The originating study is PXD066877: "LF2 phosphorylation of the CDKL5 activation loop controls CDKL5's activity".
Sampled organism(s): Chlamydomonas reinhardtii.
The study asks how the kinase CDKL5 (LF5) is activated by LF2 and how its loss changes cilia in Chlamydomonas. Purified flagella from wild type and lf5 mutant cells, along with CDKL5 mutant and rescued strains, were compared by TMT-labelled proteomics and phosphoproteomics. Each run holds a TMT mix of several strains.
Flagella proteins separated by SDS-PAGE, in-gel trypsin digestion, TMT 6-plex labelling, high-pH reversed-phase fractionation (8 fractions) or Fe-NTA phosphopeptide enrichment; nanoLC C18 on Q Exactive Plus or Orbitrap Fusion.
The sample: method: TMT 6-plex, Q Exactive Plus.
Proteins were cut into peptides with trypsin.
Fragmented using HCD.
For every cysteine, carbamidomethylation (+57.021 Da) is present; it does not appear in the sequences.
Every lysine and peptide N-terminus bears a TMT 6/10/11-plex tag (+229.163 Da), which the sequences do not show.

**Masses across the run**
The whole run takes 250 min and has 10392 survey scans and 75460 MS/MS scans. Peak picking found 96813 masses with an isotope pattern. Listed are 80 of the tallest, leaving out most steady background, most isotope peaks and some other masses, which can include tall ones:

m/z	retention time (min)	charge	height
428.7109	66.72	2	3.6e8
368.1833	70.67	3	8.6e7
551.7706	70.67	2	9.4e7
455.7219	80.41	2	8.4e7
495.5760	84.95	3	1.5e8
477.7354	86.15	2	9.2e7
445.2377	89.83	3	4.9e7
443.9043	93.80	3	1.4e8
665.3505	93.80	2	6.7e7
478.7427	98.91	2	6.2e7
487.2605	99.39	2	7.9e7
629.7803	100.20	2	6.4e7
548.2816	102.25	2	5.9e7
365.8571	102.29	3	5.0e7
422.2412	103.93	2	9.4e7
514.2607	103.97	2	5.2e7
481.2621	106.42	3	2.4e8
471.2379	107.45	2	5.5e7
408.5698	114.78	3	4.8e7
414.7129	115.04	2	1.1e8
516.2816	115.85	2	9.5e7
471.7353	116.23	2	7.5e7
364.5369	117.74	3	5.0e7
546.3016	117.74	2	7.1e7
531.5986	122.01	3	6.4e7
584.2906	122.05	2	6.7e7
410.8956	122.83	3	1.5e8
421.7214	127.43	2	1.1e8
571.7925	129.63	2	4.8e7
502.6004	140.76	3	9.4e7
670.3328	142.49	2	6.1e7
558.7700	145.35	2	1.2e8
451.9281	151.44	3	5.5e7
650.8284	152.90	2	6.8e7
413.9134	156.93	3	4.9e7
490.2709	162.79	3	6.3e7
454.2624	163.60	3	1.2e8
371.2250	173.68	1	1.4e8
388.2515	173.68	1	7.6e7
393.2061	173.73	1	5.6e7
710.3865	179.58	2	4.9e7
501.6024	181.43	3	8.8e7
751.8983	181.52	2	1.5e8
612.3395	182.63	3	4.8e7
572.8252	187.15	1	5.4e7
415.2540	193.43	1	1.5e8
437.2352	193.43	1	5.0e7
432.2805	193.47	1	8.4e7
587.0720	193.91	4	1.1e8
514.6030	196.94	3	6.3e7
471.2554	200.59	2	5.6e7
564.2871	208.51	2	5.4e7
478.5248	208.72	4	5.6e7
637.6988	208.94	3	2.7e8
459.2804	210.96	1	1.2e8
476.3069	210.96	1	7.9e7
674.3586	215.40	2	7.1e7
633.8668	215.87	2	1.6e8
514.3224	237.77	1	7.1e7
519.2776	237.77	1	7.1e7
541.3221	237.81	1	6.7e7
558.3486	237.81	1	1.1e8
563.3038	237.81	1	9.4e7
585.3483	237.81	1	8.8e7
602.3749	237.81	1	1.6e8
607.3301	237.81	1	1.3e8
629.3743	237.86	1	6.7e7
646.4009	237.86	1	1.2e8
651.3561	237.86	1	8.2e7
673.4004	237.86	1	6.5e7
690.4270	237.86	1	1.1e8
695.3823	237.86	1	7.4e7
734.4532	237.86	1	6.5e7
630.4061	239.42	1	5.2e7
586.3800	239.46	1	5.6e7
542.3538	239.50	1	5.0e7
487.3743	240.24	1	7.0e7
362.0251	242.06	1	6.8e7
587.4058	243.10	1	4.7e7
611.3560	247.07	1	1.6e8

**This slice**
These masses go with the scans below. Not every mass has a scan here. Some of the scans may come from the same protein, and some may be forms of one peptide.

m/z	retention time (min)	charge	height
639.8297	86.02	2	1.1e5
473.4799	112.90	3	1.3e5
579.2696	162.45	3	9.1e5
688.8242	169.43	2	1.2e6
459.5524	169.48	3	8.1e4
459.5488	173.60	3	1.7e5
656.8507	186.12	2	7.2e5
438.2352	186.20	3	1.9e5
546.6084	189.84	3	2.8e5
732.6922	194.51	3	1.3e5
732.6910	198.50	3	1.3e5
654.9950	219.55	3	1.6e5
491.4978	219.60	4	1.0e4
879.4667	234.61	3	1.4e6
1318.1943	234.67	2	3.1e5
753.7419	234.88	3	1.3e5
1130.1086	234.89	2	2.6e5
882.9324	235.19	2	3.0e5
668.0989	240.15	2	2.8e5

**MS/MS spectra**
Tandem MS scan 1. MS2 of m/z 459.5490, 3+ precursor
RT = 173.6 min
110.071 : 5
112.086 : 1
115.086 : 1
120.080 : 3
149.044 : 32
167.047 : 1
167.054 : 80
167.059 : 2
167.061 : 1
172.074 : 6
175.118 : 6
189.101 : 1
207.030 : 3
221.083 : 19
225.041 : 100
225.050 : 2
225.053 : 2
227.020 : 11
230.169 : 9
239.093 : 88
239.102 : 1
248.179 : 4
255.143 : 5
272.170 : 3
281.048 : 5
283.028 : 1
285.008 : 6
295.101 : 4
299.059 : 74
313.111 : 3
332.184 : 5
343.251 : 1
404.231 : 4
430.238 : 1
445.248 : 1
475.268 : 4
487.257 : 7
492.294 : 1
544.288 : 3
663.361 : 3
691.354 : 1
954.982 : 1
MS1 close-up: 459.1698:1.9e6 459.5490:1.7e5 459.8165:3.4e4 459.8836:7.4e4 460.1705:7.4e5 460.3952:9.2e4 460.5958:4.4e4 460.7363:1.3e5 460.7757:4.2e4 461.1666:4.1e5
Marked peaks:
  175.118 y1 +R
  272.170 y2 +P
  430.238 y4 +GT
  487.257 y5 +G
  404.231 b2 +SS
  475.268 b3 +A
  255.143 y2-NH3
  544.288 b4-H3PO4
  691.354 b5-H3PO4
  112.086 imm R-NH3
  120.080 imm F
  230.169 intact tag
Potential peptides: {"SSAS[+79.9663]FTGGTPR": "uncertain", "SSASFT[+79.9663]GGTPR": "uncertain"}
The peaks do not settle the modification site.
Protein: Uncharacterized protein (CHLRE_13g562100v5, A0A2K3CZ02)

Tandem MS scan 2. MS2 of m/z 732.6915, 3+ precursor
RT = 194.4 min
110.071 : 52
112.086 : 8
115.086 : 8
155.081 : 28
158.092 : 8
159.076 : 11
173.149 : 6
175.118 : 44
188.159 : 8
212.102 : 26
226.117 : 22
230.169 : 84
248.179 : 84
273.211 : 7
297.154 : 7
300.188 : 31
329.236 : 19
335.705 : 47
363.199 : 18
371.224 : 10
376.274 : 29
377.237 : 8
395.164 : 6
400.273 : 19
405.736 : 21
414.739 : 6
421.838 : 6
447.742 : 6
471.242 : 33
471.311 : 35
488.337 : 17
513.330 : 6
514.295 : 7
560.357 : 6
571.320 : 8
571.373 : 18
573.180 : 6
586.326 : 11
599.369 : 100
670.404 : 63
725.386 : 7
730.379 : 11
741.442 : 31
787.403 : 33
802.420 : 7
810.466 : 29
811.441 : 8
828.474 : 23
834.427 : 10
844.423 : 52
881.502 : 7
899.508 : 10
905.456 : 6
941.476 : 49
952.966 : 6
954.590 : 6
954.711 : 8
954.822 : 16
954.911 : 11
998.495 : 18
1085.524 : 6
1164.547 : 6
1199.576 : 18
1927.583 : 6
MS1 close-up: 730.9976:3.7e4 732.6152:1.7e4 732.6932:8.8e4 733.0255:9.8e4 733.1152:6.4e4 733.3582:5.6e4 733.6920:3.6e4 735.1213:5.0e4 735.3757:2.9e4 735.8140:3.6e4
Marked peaks:
  175.118 y1 +R
  329.236 b1 +V
  400.273 b2 +A
  471.311 b3 +A
  599.369 b4 +Q
  670.404 b5 +A
  741.442 b6 +A
  828.474 b7 +S
  899.508 b8 +A
  158.092 y1-NH3
  586.326 y6-H3PO4
  730.379 y8-H3PO4
  787.403 y9-H3PO4
  844.423 y10-H3PO4
  941.476 y11-H3PO4
  471.242 y11-H3PO4++
  998.495 y12-H3PO4
  1085.524 y13-H3PO4
  1199.576 y15-H3PO4
  810.466 b7-H2O
  811.441 b7-NH3
  881.502 b8-H2O
  571.373 a4
  155.081 internal GP
  159.076 internal AS
  212.102 internal GPG
  112.086 imm R-NH3
  230.169 intact tag
Potential peptides: {"VAAQAASAGGSGPGGGSGS[+79.9663]LTAR": "favoured", "VAAQAASAGGSGPGGGSGSLT[+79.9663]AR": "outside chance", "VAAQAASAGGSGPGGGS[+79.9663]GSLTAR": "outside chance"}
The peaks do not settle the modification site.
Protein: Uncharacterized protein (CHLRE_13g562100v5, A0A2K3CZ02)

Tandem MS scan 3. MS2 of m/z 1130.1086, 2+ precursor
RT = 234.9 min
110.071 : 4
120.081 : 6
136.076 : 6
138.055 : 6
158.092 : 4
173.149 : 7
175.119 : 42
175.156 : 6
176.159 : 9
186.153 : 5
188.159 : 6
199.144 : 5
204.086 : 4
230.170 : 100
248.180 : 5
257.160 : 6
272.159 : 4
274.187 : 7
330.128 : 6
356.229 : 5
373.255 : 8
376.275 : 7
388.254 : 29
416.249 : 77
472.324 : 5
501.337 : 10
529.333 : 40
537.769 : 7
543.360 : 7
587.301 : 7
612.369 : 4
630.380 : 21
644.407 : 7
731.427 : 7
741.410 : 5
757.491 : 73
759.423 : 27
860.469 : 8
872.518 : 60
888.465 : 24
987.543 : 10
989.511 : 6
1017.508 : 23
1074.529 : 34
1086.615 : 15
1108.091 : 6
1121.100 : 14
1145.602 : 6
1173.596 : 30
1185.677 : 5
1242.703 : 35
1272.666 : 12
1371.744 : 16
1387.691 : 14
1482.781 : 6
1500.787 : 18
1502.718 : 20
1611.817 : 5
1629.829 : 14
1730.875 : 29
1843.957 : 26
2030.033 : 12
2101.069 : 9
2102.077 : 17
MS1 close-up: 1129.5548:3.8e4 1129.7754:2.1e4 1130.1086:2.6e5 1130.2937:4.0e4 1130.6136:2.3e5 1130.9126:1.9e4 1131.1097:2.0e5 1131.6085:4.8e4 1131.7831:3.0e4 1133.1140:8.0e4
Marked peaks:
  175.119 y1 +R
  274.187 y2 +V
  373.255 y3 +V
  472.324 y4 +V
  543.360 y5 +A
  644.407 y6 +T
  757.491 y7 +I
  872.518 y8 +D
  987.543 y9 +D
  1086.615 y10 +V
  1185.677 y11 +V
  1242.703 y12 +G
  1371.744 y13 +E
  1500.787 y14 +E
  1629.829 y15 +E
  1730.875 y16 +T
  1843.957 y17 +L
  416.249 b1 +W
  529.333 b2 +L
  630.380 b3 +T
  759.423 b4 +E
  888.465 b5 +E
  1017.508 b6 +E
  1074.529 b7 +G
  1173.596 b8 +V
  1272.666 b9 +V
  1387.691 b10 +D
  1502.718 b11 +D
  158.092 y1-NH3
  257.160 y2-NH3
  356.229 y3-NH3
  1482.781 y14-H2O
  1611.817 y15-H2O
  612.369 b3-H2O
  741.410 b4-H2O
  388.254 a1
  501.337 a2
  731.427 a4
  860.469 a5
  989.511 a6
  1145.602 a8
  1121.100 precursor-H2O++
  199.144 internal VV
  272.159 internal TAV
  330.128 internal VDD
  230.170 intact tag
Potential peptides: {"WLTEEEGVVDDITAVVVR": "secure"}
Protein: PPM-type phosphatase domain-containing protein (CHLRE_01g030200v5, A8HQG8)

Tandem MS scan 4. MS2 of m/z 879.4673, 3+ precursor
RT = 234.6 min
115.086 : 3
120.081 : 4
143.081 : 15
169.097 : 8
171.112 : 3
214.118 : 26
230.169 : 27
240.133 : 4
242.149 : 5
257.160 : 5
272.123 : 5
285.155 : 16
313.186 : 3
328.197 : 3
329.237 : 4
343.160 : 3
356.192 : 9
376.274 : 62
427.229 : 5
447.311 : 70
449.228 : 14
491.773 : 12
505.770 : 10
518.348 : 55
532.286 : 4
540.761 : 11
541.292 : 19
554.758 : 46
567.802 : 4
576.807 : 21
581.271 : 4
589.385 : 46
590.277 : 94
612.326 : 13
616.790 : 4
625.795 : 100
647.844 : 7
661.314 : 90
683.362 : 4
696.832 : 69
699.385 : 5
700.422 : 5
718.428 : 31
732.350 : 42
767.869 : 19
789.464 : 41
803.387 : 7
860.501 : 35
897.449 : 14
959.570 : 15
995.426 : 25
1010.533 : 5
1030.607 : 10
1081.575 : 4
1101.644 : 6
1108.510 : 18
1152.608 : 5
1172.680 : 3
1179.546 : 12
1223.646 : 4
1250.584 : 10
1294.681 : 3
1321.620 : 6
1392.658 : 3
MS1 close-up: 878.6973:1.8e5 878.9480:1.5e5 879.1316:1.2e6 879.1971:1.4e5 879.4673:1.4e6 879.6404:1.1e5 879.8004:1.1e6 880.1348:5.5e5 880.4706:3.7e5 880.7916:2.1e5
Marked peaks:
  376.274 y1 +K
  447.311 y2 +A
  518.348 y3 +A
  589.385 y4 +A
  718.428 y5 +E
  789.464 y6 +A
  860.501 y7 +A
  959.570 y8 +V
  1030.607 y9 +A
  1101.644 y10 +A
  1172.680 y11 +A
  329.237 b1 +V
  699.385 b5
  995.426 b7 +S[+79.9663]E
  1108.510 b8 +I
  1179.546 b9 +A
  1250.584 b10 +A
  1321.620 b11 +A
  1392.658 b12 +A
  700.422 y5-H2O
  897.449 b7-H3PO4
  1010.533 b8-H3PO4
  1081.575 b9-H3PO4
  1152.608 b10-H3PO4
  1223.646 b11-H3PO4
  1294.681 b12-H3PO4
  115.086 internal AA-CO
  143.081 internal AA
  171.112 internal AV
  214.118 internal AAA
  242.149 internal AAV
  272.123 internal AAE
  285.155 internal AAAA
  313.186 internal AAAV
  343.160 internal AAEA
  230.169 intact tag
Potential peptides: {"VGPSES[+79.9663]EIAAAAAAAAVAAEAAAK with an M+1 precursor": "probable"}
Protein: Methionine synthase reductase (CHLRE_16g683550v5, A0A2K3CUX5)

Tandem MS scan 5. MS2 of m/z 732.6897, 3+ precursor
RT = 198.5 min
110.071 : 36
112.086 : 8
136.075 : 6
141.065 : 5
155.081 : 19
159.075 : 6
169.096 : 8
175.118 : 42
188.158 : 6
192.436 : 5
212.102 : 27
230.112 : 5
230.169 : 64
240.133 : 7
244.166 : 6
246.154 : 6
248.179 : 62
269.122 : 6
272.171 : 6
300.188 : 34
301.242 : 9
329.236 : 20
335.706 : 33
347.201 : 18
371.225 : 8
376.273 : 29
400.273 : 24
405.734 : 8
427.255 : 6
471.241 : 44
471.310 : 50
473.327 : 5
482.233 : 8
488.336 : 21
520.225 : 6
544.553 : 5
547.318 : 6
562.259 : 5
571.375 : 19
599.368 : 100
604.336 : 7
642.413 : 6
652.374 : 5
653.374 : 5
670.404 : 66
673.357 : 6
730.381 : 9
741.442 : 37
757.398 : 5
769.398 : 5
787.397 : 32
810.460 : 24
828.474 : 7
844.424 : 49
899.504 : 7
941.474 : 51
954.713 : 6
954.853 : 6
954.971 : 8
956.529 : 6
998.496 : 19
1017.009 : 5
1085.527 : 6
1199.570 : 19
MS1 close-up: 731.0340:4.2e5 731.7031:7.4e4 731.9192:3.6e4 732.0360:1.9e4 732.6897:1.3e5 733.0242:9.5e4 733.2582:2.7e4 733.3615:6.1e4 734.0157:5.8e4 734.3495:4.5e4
Marked peaks:
  175.118 y1 +R
  246.154 y2 +A
  347.201 y3 +T
  547.318 y5 +SL
  604.336 y6 +G
  520.225 y11++
  329.236 b1 +V
  400.273 b2 +A
  471.310 b3 +A
  599.368 b4 +Q
  670.404 b5 +A
  741.442 b6 +A
  828.474 b7 +S
  899.504 b8 +A
  956.529 b9 +G
  673.357 y7-H3PO4
  730.381 y8-H3PO4
  787.397 y9-H3PO4
  844.424 y10-H3PO4
  941.474 y11-H3PO4
  471.241 y11-H3PO4++
  998.496 y12-H3PO4
  1085.527 y13-H3PO4
  1199.570 y15-H3PO4
  653.374 b5-NH3
  810.460 b7-H2O
  301.242 a1
  571.375 a4
  642.413 a5
  141.065 internal AS-H2O
  155.081 internal GP
  159.075 internal AS
  212.102 internal GPG
  230.112 internal AAS
  269.122 internal GPGG
  112.086 imm R-NH3
  230.169 intact tag
Potential peptides: {"VAAQAASAGGSGPGGGS[+79.9663]GSLTAR": "probable"}
Protein: Uncharacterized protein (CHLRE_13g562100v5, A0A2K3CZ02)

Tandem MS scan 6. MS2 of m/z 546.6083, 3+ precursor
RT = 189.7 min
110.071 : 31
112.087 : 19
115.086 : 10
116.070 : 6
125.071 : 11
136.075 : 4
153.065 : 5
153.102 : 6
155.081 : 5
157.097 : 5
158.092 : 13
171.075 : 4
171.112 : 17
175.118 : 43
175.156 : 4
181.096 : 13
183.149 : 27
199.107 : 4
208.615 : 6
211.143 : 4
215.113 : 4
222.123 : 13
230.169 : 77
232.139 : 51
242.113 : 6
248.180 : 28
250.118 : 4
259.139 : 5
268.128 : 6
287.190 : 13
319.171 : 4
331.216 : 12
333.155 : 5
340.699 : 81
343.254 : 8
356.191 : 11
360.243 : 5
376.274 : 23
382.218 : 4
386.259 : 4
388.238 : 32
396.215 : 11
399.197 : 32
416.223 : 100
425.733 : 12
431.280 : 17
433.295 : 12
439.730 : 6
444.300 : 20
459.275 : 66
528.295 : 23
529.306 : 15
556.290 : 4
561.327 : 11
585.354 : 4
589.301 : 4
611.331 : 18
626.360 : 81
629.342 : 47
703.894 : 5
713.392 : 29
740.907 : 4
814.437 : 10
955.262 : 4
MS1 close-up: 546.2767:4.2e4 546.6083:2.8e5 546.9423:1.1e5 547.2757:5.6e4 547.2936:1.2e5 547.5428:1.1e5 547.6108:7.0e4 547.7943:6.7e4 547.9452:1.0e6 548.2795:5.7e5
Marked peaks:
  175.118 y1 +R
  319.171 y3 +GS
  416.223 y4 +P
  208.615 y4++
  529.306 y5 +L
  626.360 y6 +P
  713.392 y7 +S
  814.437 y8 +T
  287.190 b1 +G
  388.238 b2 +T
  459.275 b3 +A
  158.092 y1-NH3
  399.197 y4-NH3
  528.295 b4-H2O
  629.342 b5-H3PO4
  360.243 a2
  431.280 a3
  155.081 internal PG
  171.112 internal PT-CO
  181.096 internal PT-H2O
  183.149 internal PL-CO
  199.107 internal PT
  211.143 internal PL
  242.113 internal PGS
  112.087 imm R-NH3
  230.169 intact tag
Potential peptides: {"GTAST[+79.9663]PTSPLPGSR": "favoured", "GTAS[+79.9663]TPTSPLPGSR": "outside chance"}
The peaks do not settle the modification site.
Protein: Uncharacterized protein (CHLRE_13g562100v5, A0A2K3CZ02)

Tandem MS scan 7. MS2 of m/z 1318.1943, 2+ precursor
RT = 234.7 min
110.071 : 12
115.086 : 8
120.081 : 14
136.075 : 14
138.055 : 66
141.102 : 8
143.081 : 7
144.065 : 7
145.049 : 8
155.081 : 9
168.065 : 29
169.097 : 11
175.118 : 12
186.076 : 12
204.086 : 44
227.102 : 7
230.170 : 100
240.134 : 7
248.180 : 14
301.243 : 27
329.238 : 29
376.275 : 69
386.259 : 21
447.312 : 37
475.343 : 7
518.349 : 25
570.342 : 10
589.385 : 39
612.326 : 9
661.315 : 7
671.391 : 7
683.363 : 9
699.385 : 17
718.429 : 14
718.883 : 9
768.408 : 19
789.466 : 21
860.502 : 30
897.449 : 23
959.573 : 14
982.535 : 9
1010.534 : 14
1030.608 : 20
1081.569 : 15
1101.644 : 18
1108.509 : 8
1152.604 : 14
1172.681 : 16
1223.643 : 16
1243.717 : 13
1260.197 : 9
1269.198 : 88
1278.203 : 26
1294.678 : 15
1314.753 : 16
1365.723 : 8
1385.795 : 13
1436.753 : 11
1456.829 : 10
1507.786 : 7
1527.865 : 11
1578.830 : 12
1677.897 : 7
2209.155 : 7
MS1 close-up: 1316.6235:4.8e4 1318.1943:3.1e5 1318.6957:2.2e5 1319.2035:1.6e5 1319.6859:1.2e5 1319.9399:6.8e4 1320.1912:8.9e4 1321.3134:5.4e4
Marked peaks:
  376.275 y1 +K
  447.312 y2 +A
  518.349 y3 +A
  589.385 y4 +A
  718.429 y5 +E
  789.466 y6 +A
  860.502 y7 +A
  959.573 y8 +V
  1030.608 y9 +A
  1101.644 y10 +A
  1172.681 y11 +A
  1243.717 y12 +A
  1314.753 y13 +A
  1385.795 y14 +A
  1456.829 y15 +A
  1527.865 y16 +A
  329.238 b1 +V
  386.259 b2 +G
  570.342 b4 +PS
  699.385 b5 +E
  1108.509 b8 +S[+79.9663]EI
  2209.155 y23-H3PO4
  768.408 b6-H3PO4
  897.449 b7-H3PO4
  1010.534 b8-H3PO4
  1081.569 b9-H3PO4
  1152.604 b10-H3PO4
  1223.643 b11-H3PO4
  1294.678 b12-H3PO4
  1365.723 b13-H3PO4
  1436.753 b14-H3PO4
  1507.786 b15-H3PO4
  1578.830 b16-H3PO4
  1677.897 b17-H3PO4
  301.243 a1
  671.391 a5
  1269.198 precursor-H3PO4++
  115.086 internal AA-CO
  143.081 internal AA
  155.081 internal GP
  230.170 intact tag
Potential peptides: {"VGPSES[+79.9663]EIAAAAAAAAVAAEAAAK": "secure"}
Protein: Methionine synthase reductase (CHLRE_16g683550v5, A0A2K3CUX5)

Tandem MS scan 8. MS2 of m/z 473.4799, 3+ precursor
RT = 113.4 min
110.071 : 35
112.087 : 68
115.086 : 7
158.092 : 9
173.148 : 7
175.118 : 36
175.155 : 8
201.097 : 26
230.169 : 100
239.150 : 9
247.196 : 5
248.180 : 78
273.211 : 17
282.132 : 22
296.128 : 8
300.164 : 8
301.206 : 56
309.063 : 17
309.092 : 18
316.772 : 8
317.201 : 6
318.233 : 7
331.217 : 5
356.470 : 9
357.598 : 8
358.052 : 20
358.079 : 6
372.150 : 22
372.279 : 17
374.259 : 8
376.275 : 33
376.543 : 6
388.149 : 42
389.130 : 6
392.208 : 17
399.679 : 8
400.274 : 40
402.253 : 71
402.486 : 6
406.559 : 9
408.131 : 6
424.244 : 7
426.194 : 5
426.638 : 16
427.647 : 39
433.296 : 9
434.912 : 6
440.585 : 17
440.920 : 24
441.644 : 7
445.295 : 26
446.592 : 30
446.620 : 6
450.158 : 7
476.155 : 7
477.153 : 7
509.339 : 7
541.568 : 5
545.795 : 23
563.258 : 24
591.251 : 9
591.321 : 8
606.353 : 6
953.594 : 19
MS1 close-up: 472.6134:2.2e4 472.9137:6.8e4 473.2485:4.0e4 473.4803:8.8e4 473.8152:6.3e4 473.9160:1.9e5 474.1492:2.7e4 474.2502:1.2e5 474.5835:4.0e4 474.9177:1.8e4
Marked peaks: -
Potential peptides: no peptide assigned

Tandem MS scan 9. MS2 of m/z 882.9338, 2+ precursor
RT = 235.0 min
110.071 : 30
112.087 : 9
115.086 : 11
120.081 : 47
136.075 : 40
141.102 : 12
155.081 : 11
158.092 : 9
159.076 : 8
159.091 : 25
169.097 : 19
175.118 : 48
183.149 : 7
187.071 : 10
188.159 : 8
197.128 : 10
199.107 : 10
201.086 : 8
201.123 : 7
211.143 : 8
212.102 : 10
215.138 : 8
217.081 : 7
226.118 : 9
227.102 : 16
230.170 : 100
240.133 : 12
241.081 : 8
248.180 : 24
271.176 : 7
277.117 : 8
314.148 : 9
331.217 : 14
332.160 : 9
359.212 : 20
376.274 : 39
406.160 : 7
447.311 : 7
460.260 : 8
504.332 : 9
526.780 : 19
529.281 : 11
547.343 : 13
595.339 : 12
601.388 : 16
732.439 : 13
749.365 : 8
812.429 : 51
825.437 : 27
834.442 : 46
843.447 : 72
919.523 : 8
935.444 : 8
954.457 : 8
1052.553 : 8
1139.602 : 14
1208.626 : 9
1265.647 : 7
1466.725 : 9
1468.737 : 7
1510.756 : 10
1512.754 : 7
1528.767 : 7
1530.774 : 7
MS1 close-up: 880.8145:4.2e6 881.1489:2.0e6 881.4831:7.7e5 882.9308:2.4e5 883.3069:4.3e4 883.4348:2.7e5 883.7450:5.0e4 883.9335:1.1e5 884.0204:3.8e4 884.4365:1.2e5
Marked peaks:
  175.118 y1 +R
  732.439 y6
  359.212 b1 +E
  460.260 b2 +T
  158.092 y1-NH3
  271.176 y2-NH3
  529.281 b3-H3PO4
  749.365 b5-H3PO4
  935.444 b6-H3PO4
  331.217 a1
  314.148 internal PFS-H2O
  332.160 internal PFS
  112.087 imm R-NH3
  120.081 imm F
  136.075 imm Y
  159.091 imm W
  230.170 intact tag
Potential peptides: {"ETS[+79.9663]GYWPFSILR": "probable"}
Protein: Uncharacterized protein (CHLRE_17g723950v5, A0A2K3CQJ3)

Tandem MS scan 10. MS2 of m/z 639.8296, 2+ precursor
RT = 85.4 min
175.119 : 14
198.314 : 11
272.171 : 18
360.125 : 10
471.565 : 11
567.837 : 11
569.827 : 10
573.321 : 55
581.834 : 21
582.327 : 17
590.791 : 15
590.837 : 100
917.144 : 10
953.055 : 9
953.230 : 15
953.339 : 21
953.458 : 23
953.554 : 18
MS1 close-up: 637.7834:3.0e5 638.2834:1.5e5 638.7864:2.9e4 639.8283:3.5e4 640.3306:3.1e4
Marked peaks: -
Potential peptides: not identified

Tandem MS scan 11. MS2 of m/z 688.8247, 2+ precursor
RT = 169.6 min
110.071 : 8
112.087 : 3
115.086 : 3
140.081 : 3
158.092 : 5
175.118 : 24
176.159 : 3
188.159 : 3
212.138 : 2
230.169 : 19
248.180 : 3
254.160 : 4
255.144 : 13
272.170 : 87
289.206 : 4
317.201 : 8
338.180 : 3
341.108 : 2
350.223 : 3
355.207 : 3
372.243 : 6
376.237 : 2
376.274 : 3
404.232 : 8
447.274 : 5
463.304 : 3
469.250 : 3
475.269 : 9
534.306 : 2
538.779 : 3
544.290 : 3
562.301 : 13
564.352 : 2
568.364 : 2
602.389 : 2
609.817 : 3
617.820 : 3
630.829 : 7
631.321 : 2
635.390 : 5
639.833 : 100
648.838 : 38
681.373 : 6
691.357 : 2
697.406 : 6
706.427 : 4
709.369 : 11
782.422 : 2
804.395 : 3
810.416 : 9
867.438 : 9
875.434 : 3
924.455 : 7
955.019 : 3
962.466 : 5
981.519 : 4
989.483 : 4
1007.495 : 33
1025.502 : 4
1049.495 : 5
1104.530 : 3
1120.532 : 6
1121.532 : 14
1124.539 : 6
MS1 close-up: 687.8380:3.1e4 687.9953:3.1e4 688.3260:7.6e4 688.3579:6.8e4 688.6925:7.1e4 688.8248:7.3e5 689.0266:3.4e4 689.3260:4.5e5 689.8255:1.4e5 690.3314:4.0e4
Marked peaks:
  175.118 y1 +R
  272.170 y2 +P
  317.201 b1 +S
  404.232 b2 +S
  475.269 b3 +A
  562.301 b4 +S
  709.369 b5 +F
  810.416 b6 +T
  867.438 b7 +G
  924.455 b8 +G
  158.092 y1-NH3
  254.160 y2-H2O
  255.144 y2-NH3
  355.207 y3-H3PO4
  469.250 y5-H3PO4
  804.395 y8-H3PO4
  875.434 y9-H3PO4
  962.466 y10-H3PO4
  544.290 b4-H2O
  691.357 b5-H2O
  1007.495 b9-H3PO4
  289.206 a1
  376.237 a2
  447.274 a3
  534.306 a4
  681.373 a5
  782.422 a6
  639.833 precursor-H3PO4++
  112.087 imm R-NH3
  230.169 intact tag
Potential peptides: {"SSASFTGGT[+79.9663]PR": "secure"}
Protein: Uncharacterized protein (CHLRE_13g562100v5, A0A2K3CZ02)

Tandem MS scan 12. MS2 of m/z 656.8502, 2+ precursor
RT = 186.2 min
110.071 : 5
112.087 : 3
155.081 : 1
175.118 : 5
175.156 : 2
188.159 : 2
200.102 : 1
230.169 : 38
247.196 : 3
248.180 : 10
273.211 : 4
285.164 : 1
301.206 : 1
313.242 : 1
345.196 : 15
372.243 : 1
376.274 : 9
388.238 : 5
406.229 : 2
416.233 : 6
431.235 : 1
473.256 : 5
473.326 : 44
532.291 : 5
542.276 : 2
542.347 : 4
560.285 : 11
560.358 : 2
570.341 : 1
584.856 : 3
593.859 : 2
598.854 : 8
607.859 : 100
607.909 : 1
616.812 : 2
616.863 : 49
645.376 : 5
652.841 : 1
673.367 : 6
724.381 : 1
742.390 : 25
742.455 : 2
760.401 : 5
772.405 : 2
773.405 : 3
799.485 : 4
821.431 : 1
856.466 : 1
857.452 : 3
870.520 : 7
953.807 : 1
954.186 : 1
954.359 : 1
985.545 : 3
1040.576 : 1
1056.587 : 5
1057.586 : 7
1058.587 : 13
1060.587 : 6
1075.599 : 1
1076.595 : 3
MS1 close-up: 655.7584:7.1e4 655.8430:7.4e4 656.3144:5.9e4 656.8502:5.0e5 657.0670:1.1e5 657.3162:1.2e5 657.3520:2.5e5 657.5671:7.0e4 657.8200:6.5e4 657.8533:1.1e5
Marked peaks:
  376.274 y1 +K
  473.326 y2 +P
  345.196 b1 +D
  416.233 b2 +A
  473.256 b3 +G
  560.285 b4 +S
  673.367 b5 +L
  542.347 y3-H3PO4
  799.485 y6-H3PO4
  870.520 y7-H3PO4
  542.276 b4-H2O
  742.390 b6-H3PO4
  388.238 a2
  532.291 a4
  645.376 a5
  607.859 precursor-H3PO4++
  230.169 intact tag
Potential peptides: {"DAGSLS[+79.9663]PK": "secure"}
Protein: Uncharacterized protein (CHLRE_13g562100v5, A0A2K3CZ02)

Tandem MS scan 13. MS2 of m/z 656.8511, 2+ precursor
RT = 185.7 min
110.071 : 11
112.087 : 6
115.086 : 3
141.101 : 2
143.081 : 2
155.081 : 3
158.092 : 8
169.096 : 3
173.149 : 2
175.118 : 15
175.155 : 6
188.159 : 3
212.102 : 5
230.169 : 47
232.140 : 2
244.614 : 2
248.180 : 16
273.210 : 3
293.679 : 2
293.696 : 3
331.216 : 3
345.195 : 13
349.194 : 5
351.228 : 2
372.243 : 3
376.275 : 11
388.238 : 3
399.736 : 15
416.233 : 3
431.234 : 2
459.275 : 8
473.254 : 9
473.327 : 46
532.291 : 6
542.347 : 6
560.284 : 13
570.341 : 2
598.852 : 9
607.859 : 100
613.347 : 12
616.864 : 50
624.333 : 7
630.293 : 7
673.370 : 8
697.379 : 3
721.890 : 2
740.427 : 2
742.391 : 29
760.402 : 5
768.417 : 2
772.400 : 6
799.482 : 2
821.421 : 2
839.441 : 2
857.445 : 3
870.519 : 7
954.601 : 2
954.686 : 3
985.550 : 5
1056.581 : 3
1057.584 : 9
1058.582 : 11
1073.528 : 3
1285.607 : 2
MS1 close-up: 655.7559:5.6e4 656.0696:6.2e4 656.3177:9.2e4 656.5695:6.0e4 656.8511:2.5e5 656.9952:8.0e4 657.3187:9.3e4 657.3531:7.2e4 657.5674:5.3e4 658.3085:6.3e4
Same precursor as scan 12. The peaks in common include that scan's b1, b2, b3, b4, b5, y1 and y2.
Marked peaks:
  376.275 y1 +K
  473.327 y2 +P
  345.195 b1 +D
  416.233 b2 +A
  473.254 b3 +G
  560.284 b4 +S
  673.370 b5 +L
  542.347 y3-H3PO4
  799.482 y6-H3PO4
  870.519 y7-H3PO4
  742.391 b6-H3PO4
  839.441 b7-H3PO4
  388.238 a2
  532.291 a4
  607.859 precursor-H3PO4++
  230.169 intact tag
Potential peptides: {"DAGSLS[+79.9663]PK": "secure"}
Protein: Uncharacterized protein (CHLRE_13g562100v5, A0A2K3CZ02)

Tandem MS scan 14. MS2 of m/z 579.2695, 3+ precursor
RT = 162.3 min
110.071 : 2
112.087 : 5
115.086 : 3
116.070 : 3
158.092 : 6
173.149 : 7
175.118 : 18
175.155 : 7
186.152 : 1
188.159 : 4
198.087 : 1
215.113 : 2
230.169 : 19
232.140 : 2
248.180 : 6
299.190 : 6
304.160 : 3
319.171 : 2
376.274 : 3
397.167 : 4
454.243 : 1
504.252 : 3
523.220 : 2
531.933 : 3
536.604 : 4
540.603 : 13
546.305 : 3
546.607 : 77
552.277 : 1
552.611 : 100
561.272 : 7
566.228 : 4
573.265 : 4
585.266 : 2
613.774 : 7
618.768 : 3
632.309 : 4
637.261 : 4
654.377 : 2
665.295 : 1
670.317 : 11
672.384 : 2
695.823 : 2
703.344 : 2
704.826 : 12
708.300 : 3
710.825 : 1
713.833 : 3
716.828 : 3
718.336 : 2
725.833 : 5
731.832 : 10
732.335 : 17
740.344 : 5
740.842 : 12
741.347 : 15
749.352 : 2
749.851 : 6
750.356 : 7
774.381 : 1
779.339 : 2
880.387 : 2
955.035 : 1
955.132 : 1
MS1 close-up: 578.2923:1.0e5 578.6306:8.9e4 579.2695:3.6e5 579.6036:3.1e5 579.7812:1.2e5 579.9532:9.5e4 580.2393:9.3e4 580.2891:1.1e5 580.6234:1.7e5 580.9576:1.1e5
Marked peaks: -
Potential peptides: unknown

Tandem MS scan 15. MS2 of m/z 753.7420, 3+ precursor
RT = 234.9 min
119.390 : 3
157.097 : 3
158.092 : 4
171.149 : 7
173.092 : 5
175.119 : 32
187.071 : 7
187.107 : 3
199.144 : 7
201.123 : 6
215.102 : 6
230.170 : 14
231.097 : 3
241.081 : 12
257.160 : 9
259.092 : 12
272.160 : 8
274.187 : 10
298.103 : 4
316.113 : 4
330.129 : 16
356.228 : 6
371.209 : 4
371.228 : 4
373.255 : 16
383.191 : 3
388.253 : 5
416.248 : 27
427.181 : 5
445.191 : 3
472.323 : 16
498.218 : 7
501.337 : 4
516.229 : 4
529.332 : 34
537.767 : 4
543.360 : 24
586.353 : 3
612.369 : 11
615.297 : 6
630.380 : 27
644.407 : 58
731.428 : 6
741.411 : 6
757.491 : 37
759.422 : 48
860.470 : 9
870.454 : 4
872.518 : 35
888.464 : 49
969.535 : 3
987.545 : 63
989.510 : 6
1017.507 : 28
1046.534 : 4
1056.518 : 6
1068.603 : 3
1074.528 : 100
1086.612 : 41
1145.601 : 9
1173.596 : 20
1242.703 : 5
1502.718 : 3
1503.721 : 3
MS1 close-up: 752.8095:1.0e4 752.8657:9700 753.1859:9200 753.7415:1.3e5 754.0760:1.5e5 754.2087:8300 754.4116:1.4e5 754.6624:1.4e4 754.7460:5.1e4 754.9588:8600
Same neutral mass as scan 3, in a different charge state and at about the same time. Recurring here: that scan's y4, y5, y6, y7, y8, y9, y10 and y12.
Marked peaks:
  175.119 y1 +R
  274.187 y2 +V
  373.255 y3 +V
  472.323 y4 +V
  543.360 y5 +A
  644.407 y6 +T
  757.491 y7 +I
  872.518 y8 +D
  987.545 y9 +D
  1086.612 y10 +V
  1242.703 y12 +GV
  416.248 b1 +W
  529.332 b2 +L
  630.380 b3 +T
  759.422 b4 +E
  888.464 b5 +E
  1017.507 b6 +E
  1074.528 b7 +G
  1173.596 b8 +V
  1502.718 b11 +VDD
  158.092 y1-NH3
  257.160 y2-NH3
  356.228 y3-NH3
  969.535 y9-H2O
  1068.603 y10-H2O
  612.369 b3-H2O
  741.411 b4-H2O
  870.454 b5-H2O
  1056.518 b7-H2O
  388.253 a1
  501.337 a2
  731.428 a4
  860.470 a5
  989.510 a6
  1046.534 a7
  1145.601 a8
  157.097 internal GV
  171.149 internal VV-CO
  173.092 internal TA
  187.071 internal EG
  187.107 internal VD-CO
  199.144 internal VV
  215.102 internal VD
  231.097 internal TE
  241.081 internal EE-H2O
  259.092 internal EE
  272.160 internal TAV
  298.103 internal EEG-H2O
  316.113 internal EEG
  330.129 internal VDD
  371.228 internal TAVV
  445.191 internal DDIT
  230.170 intact tag
  1503.721 b11 13C
Potential peptides: {"WLTEEEGVVDDITAVVVR": "secure"}
Protein: PPM-type phosphatase domain-containing protein (CHLRE_01g030200v5, A8HQG8)

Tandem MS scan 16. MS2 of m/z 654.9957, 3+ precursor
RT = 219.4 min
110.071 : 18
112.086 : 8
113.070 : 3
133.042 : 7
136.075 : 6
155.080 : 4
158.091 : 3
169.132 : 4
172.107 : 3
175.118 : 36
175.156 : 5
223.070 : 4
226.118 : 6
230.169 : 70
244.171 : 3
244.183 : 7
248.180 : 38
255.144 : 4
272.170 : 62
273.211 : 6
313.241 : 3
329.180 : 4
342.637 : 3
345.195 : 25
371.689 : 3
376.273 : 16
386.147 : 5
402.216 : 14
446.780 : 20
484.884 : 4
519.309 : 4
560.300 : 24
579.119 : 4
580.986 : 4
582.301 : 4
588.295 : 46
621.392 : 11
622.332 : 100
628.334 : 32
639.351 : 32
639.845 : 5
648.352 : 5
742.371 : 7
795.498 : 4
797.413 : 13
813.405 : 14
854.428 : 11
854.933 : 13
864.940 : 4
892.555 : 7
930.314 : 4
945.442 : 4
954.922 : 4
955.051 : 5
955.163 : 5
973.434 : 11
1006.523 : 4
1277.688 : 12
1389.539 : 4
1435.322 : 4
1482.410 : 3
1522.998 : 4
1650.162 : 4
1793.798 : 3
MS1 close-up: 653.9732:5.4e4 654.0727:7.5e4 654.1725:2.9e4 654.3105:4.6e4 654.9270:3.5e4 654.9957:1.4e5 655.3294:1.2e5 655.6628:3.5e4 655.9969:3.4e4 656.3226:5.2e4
Marked peaks:
  175.118 y1 +R
  272.170 y2 +P
  345.195 b1 +D
  402.216 b2 +G
  588.295 b3 +W
  742.371 b5 +PG
  813.405 b6 +A
  973.434 b7 +C
  158.091 y1-NH3
  255.144 y2-NH3
  795.498 y5-H3PO4
  892.555 y6-H3PO4
  446.780 y6-H3PO4++
  1277.688 y10-H3PO4
  639.351 y10-H3PO4++
  797.413 b11-H3PO4++
  560.300 a3
  945.442 a7
  622.332 precursor-H3PO4+++
  155.080 internal PG
  226.118 internal PGA
  386.147 internal PGAC
  112.086 imm R-NH3
  133.042 imm C(cam)
  230.169 intact tag
Potential peptides: {"DGWPGACPPKS[+79.9663]PR": "secure"}
Protein: Uncharacterized protein (CHLRE_17g723950v5, A0A2K3CQJ3)

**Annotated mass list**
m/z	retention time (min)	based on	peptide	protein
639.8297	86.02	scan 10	unassigned	-
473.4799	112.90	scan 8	unassigned	-
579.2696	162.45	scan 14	unassigned	-
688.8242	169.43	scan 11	SSASFTGGT[+79.9663]PR	Uncharacterized protein (A0A2K3CZ02)
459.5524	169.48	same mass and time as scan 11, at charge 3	SSASFTGGT[+79.9663]PR	Uncharacterized protein (A0A2K3CZ02)
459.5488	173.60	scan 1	SSAS[+79.9663]FTGGTPR (site uncertain)	Uncharacterized protein (A0A2K3CZ02)
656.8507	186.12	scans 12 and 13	DAGSLS[+79.9663]PK	Uncharacterized protein (A0A2K3CZ02)
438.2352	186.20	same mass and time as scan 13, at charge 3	DAGSLS[+79.9663]PK	Uncharacterized protein (A0A2K3CZ02)
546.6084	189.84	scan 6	GTAST[+79.9663]PTSPLPGSR (site uncertain)	Uncharacterized protein (A0A2K3CZ02)
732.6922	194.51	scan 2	VAAQAASAGGSGPGGGSGS[+79.9663]LTAR (site uncertain)	Uncharacterized protein (A0A2K3CZ02)
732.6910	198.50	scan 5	VAAQAASAGGSGPGGGS[+79.9663]GSLTAR	Uncharacterized protein (A0A2K3CZ02)
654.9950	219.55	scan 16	DGWPGACPPKS[+79.9663]PR	Uncharacterized protein (A0A2K3CQJ3)
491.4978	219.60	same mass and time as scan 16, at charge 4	DGWPGACPPKS[+79.9663]PR	Uncharacterized protein (A0A2K3CQJ3)
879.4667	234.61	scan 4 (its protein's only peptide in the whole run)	VGPSES[+79.9663]EIAAAAAAAAVAAEAAAK with an M+1 precursor	Methionine synthase reductase (A0A2K3CUX5) (rests on one peptide)
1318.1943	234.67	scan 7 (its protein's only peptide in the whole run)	VGPSES[+79.9663]EIAAAAAAAAVAAEAAAK	Methionine synthase reductase (A0A2K3CUX5) (rests on one peptide)
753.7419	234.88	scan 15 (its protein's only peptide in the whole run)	WLTEEEGVVDDITAVVVR	PPM-type phosphatase domain-containing protein (A8HQG8) (rests on one peptide)
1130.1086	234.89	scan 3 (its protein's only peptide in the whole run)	WLTEEEGVVDDITAVVVR	PPM-type phosphatase domain-containing protein (A8HQG8) (rests on one peptide)
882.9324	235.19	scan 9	ETS[+79.9663]GYWPFSILR	Uncharacterized protein (A0A2K3CQJ3)
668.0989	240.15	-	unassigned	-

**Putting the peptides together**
- Scans 1, 2, 5, 6, 11, 12 and 13: 4 peptides of Uncharacterized protein (CHLRE_13g562100v5, A0A2K3CZ02). These scans cover residues 19-26, 238-251 and 381-414 of its 448 residues.
- Scans 9 and 16: 2 peptides of Uncharacterized protein (CHLRE_17g723950v5, A0A2K3CQJ3). These scans cover residues 417-429 and 486-497 of its 576 residues.